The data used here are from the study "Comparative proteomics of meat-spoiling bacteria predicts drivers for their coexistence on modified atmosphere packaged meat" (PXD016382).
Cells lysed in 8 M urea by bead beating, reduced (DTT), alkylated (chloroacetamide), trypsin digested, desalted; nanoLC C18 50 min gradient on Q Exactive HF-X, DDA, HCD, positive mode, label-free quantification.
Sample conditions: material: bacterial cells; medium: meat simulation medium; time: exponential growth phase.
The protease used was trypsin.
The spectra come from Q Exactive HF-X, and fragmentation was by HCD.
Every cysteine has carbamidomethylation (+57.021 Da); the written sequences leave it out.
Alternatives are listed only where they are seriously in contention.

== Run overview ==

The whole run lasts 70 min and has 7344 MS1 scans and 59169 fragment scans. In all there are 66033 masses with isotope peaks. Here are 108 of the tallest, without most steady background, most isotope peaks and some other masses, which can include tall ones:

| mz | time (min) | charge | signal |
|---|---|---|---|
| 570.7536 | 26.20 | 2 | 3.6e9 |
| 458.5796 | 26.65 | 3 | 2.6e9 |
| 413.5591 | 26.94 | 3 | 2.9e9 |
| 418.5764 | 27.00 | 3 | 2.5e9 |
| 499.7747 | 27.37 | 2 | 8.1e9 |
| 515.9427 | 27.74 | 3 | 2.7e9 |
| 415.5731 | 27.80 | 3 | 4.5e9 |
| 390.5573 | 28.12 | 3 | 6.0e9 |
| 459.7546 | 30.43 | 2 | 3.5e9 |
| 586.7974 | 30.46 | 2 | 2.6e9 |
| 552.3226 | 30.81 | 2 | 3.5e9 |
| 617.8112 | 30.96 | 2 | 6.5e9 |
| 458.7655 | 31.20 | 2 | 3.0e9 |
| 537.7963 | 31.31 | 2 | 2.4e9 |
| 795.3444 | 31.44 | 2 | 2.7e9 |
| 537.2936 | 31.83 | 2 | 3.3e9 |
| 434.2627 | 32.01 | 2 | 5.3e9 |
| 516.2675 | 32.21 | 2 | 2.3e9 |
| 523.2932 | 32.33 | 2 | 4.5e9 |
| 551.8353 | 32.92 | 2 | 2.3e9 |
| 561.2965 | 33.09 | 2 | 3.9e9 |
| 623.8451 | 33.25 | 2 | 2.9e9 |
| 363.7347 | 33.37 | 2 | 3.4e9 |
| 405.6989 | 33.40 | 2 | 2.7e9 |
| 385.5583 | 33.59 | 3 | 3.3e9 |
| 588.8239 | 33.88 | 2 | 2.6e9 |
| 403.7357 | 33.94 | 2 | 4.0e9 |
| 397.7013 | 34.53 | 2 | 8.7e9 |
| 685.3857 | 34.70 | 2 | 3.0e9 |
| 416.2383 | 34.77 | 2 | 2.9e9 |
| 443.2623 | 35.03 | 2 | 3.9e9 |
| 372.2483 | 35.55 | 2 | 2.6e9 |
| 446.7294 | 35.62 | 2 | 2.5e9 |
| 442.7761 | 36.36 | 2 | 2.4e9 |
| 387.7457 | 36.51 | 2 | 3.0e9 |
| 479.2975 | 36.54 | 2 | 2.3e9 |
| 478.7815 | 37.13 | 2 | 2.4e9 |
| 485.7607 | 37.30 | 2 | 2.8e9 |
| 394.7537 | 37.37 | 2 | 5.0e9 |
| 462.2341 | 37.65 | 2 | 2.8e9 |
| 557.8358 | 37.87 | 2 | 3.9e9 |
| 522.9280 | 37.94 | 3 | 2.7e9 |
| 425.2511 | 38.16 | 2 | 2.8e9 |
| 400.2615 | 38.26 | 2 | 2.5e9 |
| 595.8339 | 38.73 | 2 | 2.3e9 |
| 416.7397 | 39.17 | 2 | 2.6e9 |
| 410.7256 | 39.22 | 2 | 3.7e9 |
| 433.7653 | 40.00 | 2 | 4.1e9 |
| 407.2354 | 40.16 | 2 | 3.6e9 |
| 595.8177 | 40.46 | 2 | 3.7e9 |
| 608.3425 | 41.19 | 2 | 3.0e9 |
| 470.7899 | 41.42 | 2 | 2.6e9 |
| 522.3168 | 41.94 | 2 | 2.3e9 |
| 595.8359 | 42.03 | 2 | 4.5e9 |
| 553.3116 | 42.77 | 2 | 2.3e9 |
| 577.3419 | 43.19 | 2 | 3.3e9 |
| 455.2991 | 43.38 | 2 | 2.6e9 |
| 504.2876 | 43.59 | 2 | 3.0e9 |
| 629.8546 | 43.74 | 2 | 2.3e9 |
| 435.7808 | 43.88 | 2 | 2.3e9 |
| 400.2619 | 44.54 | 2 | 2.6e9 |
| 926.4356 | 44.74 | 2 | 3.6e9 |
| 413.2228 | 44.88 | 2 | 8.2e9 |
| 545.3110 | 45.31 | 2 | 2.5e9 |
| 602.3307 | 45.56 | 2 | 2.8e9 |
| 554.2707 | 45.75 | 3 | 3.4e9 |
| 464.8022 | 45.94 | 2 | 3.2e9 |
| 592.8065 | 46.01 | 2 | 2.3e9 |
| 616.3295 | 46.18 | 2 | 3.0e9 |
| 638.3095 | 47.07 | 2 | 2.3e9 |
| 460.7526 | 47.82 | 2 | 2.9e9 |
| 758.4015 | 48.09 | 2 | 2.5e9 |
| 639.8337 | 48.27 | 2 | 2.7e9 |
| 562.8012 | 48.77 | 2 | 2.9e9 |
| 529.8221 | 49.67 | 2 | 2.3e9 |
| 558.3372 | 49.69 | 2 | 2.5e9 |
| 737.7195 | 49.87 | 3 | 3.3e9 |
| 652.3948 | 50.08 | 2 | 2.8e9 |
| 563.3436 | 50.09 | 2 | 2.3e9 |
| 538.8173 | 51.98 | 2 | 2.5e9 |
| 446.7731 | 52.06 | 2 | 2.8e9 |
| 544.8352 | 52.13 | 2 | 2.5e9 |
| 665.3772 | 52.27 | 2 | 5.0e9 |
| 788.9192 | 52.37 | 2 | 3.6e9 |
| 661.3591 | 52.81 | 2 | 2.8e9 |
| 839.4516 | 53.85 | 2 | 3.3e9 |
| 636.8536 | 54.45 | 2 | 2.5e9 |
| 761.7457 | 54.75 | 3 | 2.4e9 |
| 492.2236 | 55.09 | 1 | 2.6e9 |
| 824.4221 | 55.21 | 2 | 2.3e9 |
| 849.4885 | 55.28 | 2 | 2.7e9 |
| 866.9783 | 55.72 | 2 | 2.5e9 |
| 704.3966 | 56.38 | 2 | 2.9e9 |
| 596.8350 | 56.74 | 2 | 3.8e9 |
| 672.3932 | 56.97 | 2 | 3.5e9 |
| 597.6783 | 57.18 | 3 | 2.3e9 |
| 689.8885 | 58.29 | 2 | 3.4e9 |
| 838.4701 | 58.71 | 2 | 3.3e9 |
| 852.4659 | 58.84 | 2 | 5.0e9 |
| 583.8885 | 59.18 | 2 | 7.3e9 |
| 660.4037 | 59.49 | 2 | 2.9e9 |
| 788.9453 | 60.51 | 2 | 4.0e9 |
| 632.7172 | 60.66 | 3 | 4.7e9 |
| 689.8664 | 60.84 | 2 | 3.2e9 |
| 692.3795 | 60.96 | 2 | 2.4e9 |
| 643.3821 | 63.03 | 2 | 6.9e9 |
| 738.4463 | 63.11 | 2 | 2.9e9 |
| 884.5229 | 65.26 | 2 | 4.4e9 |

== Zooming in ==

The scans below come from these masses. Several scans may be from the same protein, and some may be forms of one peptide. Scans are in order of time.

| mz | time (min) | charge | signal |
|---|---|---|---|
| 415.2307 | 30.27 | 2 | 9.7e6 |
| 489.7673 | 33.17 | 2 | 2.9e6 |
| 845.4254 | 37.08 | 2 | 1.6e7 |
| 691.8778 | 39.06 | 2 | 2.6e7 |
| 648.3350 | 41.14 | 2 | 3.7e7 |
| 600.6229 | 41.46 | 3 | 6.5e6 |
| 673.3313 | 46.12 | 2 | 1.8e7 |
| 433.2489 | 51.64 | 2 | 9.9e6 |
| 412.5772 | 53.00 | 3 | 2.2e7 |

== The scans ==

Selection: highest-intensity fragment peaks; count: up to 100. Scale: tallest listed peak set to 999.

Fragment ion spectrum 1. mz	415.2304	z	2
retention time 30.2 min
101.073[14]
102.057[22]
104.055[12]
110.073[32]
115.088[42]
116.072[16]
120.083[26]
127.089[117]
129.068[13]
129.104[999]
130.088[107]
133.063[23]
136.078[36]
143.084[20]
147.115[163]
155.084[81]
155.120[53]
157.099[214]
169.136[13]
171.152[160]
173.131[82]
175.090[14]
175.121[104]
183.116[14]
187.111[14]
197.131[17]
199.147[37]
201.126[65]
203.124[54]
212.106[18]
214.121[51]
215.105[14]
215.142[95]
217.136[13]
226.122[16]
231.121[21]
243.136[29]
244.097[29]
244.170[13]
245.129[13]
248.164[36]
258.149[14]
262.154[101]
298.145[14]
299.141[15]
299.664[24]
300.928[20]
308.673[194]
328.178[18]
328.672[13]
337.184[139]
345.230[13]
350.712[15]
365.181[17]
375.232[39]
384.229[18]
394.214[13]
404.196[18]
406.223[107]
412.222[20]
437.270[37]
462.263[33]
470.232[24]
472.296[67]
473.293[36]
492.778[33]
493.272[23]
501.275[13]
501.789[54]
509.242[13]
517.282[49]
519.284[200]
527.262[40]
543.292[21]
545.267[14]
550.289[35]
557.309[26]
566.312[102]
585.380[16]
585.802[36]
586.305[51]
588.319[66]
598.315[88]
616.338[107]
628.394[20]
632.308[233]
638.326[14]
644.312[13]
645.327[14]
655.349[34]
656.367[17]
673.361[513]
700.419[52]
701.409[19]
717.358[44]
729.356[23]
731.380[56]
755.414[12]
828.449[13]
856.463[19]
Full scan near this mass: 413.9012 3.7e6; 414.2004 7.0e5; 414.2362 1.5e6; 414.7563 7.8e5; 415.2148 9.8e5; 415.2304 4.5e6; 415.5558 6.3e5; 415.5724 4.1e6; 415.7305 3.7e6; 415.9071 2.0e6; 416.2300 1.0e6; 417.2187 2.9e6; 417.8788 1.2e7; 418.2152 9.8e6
Matched peaks: 147.115 y1 +K | 375.232 y3 +LD | 462.263 y4 +S | 519.284 y5 +G | 616.338 y6 +P | 308.673 y6++ | 673.361 y7 +G | 337.184 y7++ | 157.099 b2 +GV | 214.121 b3 +G | 130.088 y1-NH3 | 501.275 y5-H2O | 299.664 y6-H2O++ | 655.349 y7-H2O | 328.178 y7-H2O++ | 328.672 y7-NH3++ | 129.104 a2 | 406.223 precursor-H2O++ | 127.089 internal GP-CO | 155.084 internal GP | 173.131 internal SL-CO | 183.116 internal SL-H2O | 201.126 internal SL | 212.106 internal GPG | 258.149 internal GSL | 299.141 internal GPGS | 470.232 internal PGSLD
Top hit: GVGPGSLDK
How sure: 75%

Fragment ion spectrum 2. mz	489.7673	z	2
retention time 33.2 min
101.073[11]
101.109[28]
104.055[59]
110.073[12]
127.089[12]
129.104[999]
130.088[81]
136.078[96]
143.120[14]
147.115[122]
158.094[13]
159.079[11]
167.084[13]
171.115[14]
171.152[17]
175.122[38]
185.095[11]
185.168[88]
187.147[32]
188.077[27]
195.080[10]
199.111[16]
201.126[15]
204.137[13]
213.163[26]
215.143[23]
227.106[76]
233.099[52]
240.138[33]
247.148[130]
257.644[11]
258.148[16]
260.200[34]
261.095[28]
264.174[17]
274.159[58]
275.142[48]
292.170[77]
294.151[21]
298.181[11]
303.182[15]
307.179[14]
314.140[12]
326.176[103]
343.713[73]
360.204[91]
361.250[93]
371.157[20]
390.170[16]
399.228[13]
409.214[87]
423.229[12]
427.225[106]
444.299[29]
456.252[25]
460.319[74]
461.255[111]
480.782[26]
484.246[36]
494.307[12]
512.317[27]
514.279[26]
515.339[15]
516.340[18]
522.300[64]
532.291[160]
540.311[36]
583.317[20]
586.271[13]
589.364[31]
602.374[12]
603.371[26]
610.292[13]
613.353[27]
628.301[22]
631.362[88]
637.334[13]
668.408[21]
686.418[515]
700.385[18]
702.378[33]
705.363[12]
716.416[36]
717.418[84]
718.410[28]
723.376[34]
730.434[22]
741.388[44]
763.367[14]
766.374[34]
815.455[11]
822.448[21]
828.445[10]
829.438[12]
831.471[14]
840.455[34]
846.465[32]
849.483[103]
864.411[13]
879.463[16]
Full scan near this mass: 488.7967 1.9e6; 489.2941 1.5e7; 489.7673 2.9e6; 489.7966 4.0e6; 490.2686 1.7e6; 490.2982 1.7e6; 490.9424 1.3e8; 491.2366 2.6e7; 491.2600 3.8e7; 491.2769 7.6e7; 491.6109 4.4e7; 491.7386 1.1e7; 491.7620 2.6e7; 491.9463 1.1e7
Matched peaks: 147.115 y1 +K | 294.151 y2 +M(+15.99) | 637.334 y5 +ETL | 766.374 y6 +E | 879.463 y7 +L | 213.163 b2 +VL | 129.104 y1-H2O | 130.088 y1-NH3 | 702.378 y6-CH4SO | 185.168 a2 | 101.109 imm. K | 104.055 imm. M
Top hit: VLEETLM(+15.99)K
How sure: 90%
Probably mixed in: KYPEVTIK (2+, m/z 489.29): 260.200 y2 | 292.170 b2 | 361.250 y3 | 460.319 y4 | 589.364 y5 | 686.418 y6 | 831.471 b7 | 849.483 y7

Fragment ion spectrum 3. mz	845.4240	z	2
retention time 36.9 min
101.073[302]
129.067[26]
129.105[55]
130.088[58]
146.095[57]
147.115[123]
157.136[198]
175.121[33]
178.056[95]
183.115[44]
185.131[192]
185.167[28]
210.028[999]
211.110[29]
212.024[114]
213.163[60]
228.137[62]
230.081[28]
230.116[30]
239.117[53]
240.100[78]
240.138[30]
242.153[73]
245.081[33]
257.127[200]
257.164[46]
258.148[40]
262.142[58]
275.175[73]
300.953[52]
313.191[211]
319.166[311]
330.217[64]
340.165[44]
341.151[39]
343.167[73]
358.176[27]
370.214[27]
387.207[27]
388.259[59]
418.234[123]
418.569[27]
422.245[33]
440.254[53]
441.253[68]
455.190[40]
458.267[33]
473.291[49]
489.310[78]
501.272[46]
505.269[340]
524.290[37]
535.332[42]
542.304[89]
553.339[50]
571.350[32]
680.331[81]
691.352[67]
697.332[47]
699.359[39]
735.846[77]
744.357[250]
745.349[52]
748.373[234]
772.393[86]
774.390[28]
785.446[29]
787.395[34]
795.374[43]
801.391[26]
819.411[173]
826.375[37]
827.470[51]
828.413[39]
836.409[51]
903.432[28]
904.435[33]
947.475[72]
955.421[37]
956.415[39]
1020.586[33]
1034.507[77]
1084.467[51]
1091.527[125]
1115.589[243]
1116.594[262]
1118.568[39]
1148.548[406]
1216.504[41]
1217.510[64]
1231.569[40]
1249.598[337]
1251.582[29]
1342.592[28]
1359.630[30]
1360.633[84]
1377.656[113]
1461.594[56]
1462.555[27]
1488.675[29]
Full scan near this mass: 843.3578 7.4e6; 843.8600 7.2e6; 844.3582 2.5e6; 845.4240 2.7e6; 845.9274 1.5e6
Matched peaks: 147.115 y1 +K | 262.142 y2 +D | 319.166 y3 +G | 418.234 y4 +V | 505.269 y5 +S | 691.352 y6 +W | 748.373 y7 +G | 819.411 y8 +A | 947.475 y9 +Q | 1034.507 y10 +S | 1091.527 y11 +G | 1148.548 y12 +G | 1249.598 y13 +T | 1377.656 y14 +Q | 185.131 b2 +AL | 313.191 b3 +Q | 441.253 b4 +Q | 542.304 b5 +T | 129.105 y1-H2O | 130.088 y1-NH3 | 1360.633 y14-NH3 | 680.331 y14-H2O++ | 744.357 y15-H2O++ | 524.290 b5-H2O | 157.136 a2 | 129.067 internal AG | 230.116 internal QT | 242.153 internal LQ | 257.127 internal QQ | 340.165 internal QQT-H2O | 358.176 internal QQT | 370.214 internal LQQ | 101.073 imm. Q
Top hit: ALQQTGGSQAGWSVGDK
How sure: 99%

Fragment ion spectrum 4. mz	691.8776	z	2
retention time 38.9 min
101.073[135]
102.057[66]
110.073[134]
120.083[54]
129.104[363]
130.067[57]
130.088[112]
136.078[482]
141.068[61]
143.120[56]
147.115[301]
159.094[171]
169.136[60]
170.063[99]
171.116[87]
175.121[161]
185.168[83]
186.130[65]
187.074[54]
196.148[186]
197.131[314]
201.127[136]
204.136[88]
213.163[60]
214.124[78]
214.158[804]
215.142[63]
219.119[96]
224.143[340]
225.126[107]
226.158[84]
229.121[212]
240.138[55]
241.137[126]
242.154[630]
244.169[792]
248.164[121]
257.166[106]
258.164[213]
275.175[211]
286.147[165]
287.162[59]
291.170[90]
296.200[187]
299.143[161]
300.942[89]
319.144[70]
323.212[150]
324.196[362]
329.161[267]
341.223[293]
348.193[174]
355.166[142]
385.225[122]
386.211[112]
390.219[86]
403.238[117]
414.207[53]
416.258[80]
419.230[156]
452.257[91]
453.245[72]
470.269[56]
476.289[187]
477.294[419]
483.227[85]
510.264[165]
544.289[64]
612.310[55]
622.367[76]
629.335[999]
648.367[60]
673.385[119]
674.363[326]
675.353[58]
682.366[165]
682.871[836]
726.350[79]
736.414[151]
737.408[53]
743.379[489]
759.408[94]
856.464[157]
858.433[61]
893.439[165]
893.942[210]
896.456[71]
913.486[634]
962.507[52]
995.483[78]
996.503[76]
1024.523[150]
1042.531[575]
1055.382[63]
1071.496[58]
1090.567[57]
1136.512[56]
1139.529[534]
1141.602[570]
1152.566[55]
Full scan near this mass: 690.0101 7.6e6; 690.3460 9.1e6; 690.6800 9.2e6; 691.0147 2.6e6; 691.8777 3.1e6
Matched peaks: 147.115 y1 +K | 275.175 y2 +Q | 403.238 y3 +Q | 629.335 y5 +PE | 743.379 y6 +N | 856.464 y7 +L | 913.486 y8 +G | 1042.531 y9 +E | 1141.602 y10 +V | 242.154 b2 +QL | 341.223 b3 +V | 470.269 b4 +E | 129.104 y1-H2O | 130.088 y1-NH3 | 257.166 y2-H2O | 385.225 y3-H2O | 386.211 y3-NH3 | 612.310 y5-NH3 | 726.350 y6-NH3 | 896.456 y8-NH3 | 1024.523 y9-H2O | 224.143 b2-H2O | 225.126 b2-NH3 | 323.212 b3-H2O | 324.196 b3-NH3 | 452.257 b4-H2O | 453.245 b4-NH3 | 510.264 b5-NH3 | 622.367 b6-H2O | 736.414 b7-H2O | 962.507 b9-H2O | 1090.567 b10-H2O | 101.073 a1 | 214.158 a2 | 682.871 precursor-H2O++ | 143.120 internal GL-CO | 171.116 internal GL | 185.168 internal LV-CO | 187.074 internal EG | 201.127 internal VE-CO | 213.163 internal LV | 229.121 internal VE | 355.166 internal PEQ | 414.207 internal EGLN | 483.227 internal PEQQ | 102.057 imm. E
Top hit: QLVEGLNPEQQK
How sure: 99%

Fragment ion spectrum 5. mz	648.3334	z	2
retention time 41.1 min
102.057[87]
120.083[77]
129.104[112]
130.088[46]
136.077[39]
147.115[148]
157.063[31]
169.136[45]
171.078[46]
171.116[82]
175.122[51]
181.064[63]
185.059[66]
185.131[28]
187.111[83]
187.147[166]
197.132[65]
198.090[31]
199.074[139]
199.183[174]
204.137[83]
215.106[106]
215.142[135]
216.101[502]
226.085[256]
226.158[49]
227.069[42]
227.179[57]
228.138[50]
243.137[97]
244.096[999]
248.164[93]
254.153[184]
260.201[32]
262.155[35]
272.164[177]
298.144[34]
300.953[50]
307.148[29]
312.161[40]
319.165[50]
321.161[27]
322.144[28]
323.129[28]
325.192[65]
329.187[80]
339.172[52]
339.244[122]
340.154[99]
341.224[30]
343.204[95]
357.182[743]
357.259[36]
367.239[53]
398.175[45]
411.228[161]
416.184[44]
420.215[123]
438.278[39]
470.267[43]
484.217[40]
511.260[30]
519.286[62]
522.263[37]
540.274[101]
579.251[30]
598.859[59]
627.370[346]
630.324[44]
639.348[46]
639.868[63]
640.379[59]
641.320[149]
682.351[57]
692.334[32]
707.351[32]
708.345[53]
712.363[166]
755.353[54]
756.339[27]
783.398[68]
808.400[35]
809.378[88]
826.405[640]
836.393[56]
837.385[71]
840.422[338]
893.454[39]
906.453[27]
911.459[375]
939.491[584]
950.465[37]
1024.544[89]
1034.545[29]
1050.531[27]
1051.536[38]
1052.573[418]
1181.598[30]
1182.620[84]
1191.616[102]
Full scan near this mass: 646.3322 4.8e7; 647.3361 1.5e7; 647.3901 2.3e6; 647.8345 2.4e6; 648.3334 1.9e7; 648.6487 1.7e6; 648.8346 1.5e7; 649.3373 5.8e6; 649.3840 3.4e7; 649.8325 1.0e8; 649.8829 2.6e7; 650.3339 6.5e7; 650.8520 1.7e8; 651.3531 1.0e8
Matched peaks: 147.115 y1 +K | 248.164 y2 +T | 411.228 y3 +Y | 540.274 y4 +E | 641.320 y5 +T | 321.161 y5++ | 712.363 y6 +A | 826.405 y7 +N | 939.491 y8 +I | 1052.573 y9 +L | 244.096 b2 +NE | 357.182 b3 +L | 470.267 b4 +I | 129.104 y1-H2O | 130.088 y1-NH3 | 522.263 y4-H2O | 312.161 y5-H2O++ | 808.400 y7-H2O | 809.378 y7-NH3 | 226.085 b2-H2O | 227.069 b2-NH3 | 339.172 b3-H2O | 340.154 b3-NH3 | 216.101 a2 | 329.187 a3 | 199.183 internal LI-CO | 215.142 internal EL-CO | 227.179 internal LI | 228.138 internal IN | 243.137 internal EL | 341.224 internal LIN | 416.184 internal NATE | 102.057 imm. E | 136.077 imm. Y
Top hit: NELINATEYTK
How sure: 90%
Probably mixed in: IGTIAGTYVTDGK (2+, m/z 648.36): 171.116 b2 | 204.137 y2 | 272.164 b3 | 319.165 y3 | 420.215 y4 | 519.286 y5 | 682.351 y6 | 783.398 y7 | 840.422 y8 | 911.459 y9 | 1024.544 y10 | 1182.620 y12

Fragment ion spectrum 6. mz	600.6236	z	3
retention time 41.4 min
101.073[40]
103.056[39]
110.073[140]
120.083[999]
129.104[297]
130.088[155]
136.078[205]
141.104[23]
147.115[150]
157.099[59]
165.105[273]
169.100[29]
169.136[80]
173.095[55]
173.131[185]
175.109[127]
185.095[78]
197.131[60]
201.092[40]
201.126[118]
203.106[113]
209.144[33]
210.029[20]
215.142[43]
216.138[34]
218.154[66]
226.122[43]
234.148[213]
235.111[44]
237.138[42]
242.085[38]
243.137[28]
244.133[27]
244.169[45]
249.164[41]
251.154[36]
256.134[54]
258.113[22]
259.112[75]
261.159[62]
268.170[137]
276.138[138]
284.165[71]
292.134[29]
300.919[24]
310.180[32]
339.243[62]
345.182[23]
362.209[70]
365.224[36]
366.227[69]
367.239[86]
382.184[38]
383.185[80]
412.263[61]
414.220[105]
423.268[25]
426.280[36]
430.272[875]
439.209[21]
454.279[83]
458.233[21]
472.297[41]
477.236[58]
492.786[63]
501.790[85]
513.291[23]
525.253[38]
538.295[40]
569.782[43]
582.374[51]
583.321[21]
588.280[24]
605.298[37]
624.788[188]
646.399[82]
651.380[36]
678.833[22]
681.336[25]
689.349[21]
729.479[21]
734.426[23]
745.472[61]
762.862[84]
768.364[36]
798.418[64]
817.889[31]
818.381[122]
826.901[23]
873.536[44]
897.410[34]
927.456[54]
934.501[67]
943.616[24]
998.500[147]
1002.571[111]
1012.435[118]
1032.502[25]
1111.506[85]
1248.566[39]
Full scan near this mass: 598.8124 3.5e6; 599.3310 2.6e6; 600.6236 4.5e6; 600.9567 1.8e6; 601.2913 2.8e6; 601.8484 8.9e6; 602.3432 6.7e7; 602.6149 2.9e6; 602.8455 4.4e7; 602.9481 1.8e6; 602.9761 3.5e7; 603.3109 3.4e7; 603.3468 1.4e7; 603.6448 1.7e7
Matched peaks: 147.115 y1 +K | 261.159 y2 +N | 362.209 y3 +T | 477.236 y4 +D | 605.298 y5 +Q | 768.364 y6 +Y | 897.410 y7 +E | 1012.435 y8 +D | 1111.506 y9 +V | 1248.566 y10 +H | 624.788 y10++ | 681.336 y11++ +I | 762.862 y12++ +Y | 826.901 y13++ +Q | 276.138 b2 +FQ | 689.349 b5 +YIH | 1032.502 b8 +VDE | 129.104 y1-H2O | 130.088 y1-NH3 | 244.133 y2-NH3 | 345.182 y3-NH3 | 173.095 y3-NH3++ | 817.889 y13-H2O++ | 818.381 y13-NH3++ | 259.112 b2-NH3 | 414.220 internal YIH | 513.291 internal YIHV | 101.073 imm. Q | 110.073 imm. H | 120.083 imm. F | 136.078 imm. Y
Top hit: FQYIHVDEYQDTNK
How sure: 99%

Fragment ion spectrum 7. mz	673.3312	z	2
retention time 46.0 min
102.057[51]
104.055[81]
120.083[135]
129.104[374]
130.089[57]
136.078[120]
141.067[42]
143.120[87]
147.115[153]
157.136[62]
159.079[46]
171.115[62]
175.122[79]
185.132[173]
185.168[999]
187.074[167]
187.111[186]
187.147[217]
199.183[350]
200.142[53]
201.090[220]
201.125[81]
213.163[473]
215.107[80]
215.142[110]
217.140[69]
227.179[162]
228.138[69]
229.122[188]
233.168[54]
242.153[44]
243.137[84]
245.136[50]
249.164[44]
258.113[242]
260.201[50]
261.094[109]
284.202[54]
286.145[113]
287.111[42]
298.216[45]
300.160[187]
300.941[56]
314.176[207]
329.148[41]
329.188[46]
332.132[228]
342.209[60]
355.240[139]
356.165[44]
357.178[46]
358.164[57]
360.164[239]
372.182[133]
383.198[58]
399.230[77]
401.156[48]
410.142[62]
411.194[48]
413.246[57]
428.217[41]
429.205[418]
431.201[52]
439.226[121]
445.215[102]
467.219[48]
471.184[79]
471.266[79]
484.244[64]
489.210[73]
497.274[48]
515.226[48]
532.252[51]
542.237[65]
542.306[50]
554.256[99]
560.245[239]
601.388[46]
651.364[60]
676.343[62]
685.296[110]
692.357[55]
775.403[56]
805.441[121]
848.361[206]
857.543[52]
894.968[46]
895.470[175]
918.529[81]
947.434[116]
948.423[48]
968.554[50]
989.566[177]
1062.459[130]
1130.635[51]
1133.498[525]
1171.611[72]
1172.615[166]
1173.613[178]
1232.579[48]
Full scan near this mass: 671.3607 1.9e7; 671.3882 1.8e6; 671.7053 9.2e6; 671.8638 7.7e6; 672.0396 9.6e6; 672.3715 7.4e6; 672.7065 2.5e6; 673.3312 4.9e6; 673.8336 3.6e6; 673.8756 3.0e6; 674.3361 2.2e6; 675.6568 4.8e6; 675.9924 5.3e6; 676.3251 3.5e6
Matched peaks: 147.115 y1 +K | 439.226 y3 +YE | 554.256 y4 +D | 685.296 y5 +M | 848.361 y6 +Y | 947.434 y7 +V | 1062.459 y8 +D | 1133.498 y9 +A | 1232.579 y10 +V | 213.163 b2 +LV | 284.202 b3 +A | 399.230 b4 +D | 129.104 y1-H2O | 130.089 y1-NH3 | 185.168 a2 | 286.145 internal VAD | 410.142 internal YMD | 102.057 imm. E | 104.055 imm. M | 136.078 imm. Y
Top hit: LVADVYMDYEK
How sure: 99%
Probably mixed in: GEAVAIIETTDVK (2+, m/z 673.37): 187.074 b2 | 258.113 b3 | 428.217 b5 | 692.357 y6 | 805.441 y7 | 918.529 y8 | 989.566 y9

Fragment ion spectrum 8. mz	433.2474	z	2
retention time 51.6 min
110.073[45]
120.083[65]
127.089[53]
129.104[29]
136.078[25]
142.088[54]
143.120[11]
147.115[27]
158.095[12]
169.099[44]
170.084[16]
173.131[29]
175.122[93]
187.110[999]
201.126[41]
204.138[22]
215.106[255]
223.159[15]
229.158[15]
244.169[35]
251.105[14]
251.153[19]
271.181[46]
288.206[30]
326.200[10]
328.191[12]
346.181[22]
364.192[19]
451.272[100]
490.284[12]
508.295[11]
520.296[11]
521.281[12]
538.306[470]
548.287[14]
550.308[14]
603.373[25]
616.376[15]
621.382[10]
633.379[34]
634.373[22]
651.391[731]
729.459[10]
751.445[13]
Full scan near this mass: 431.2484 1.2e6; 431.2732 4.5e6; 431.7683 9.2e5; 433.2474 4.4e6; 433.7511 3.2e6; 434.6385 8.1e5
Matched peaks: 175.122 y1 +R | 288.206 y2 +L | 451.272 y3 +Y | 538.306 y4 +S | 651.391 y5 +L | 326.200 y5++ | 215.106 b2 +DV | 328.191 b3 +L | 158.095 y1-NH3 | 271.181 y2-NH3 | 520.296 y4-H2O | 521.281 y4-NH3 | 633.379 y5-H2O | 187.110 a2 | 173.131 internal LS-CO | 201.126 internal LS | 251.105 internal SY | 346.181 internal LSY-H2O | 364.192 internal LSY | 136.078 imm. Y
Top hit: DVLSYLR
How sure: 90%

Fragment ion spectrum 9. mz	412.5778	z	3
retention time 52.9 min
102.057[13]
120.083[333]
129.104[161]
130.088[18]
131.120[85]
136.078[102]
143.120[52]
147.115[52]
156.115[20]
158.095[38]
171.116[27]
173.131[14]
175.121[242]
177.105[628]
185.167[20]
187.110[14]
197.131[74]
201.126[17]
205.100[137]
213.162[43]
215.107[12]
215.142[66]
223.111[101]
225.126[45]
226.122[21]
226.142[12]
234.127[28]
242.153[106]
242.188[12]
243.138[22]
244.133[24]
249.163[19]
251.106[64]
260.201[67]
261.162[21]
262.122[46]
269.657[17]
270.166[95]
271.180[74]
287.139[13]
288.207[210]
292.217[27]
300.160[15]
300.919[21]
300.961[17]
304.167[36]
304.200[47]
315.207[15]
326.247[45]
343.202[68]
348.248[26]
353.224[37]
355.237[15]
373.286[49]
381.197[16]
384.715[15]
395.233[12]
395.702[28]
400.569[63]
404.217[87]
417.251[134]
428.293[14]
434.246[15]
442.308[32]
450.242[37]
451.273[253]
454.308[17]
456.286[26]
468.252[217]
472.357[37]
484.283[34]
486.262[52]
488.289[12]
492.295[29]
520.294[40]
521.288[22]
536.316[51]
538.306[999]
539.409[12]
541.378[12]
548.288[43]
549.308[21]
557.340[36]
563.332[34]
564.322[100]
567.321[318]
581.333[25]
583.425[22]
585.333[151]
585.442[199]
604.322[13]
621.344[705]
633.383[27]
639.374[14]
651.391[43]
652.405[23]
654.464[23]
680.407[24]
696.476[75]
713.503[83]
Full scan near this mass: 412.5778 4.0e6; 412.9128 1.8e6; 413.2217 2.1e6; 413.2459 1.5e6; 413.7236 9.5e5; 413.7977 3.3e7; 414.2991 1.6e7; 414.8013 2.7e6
Relative to scan 8, this peptide measures about 370.23 Da heavier. Shared peaks include scan 8's y1, y2, y3, y4 and y5. Shifted by that mass: scan 8's b2 to 585.333 (b5 here).
Matched peaks: 175.121 y1 +R | 288.207 y2 +L | 451.273 y3 +Y | 226.142 y3++ | 538.306 y4 +S | 269.657 y4++ | 651.391 y5 +L | 243.138 b2 +EI | 486.262 b4 +KD | 585.333 b5 +V | 158.095 y1-NH3 | 271.180 y2-NH3 | 434.246 y3-NH3 | 520.294 y4-H2O | 633.383 y5-H2O | 488.289 y8-H2O++ | 225.126 b2-H2O | 353.224 b3-H2O | 468.252 b4-H2O | 567.321 b5-H2O | 680.407 b6-H2O | 384.715 b7-NH3++ | 102.057 a1 | 215.142 a2 | 557.340 a5 | 343.202 internal KDV | 456.286 internal IKDV | 136.078 imm. Y
Top hit: EIKDVLSYLR
How sure: 99%

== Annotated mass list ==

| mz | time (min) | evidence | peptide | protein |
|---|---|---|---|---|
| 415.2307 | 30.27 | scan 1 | GVGPGSLDK (uncertain) | pcrA, if the peptide is right |
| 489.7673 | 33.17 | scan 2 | VLEETLM(+15.99)K | pcrA |
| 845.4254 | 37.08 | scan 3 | ALQQTGGSQAGWSVGDK | pcrA |
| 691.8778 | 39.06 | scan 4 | QLVEGLNPEQQK | pcrA |
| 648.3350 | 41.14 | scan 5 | NELINATEYTK | pcrA |
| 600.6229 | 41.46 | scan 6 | FQYIHVDEYQDTNK | pcrA |
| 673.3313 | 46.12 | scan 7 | LVADVYMDYEK | pcrA |
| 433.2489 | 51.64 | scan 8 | DVLSYLR | pcrA |
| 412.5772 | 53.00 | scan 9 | EIKDVLSYLR | pcrA |

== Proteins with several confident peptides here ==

- Scans 2, 3, 4, 5, 6, 7, 8 and 9: 8 peptides of ATP-dependent DNA helicase (pcrA, A0A2X0S2N2). These scans cover residues 7-18, 153-163, 172-182, 217-230, 364-371, 389-398 and 674-690 of its 736 residues. Scan 1 may belong here too.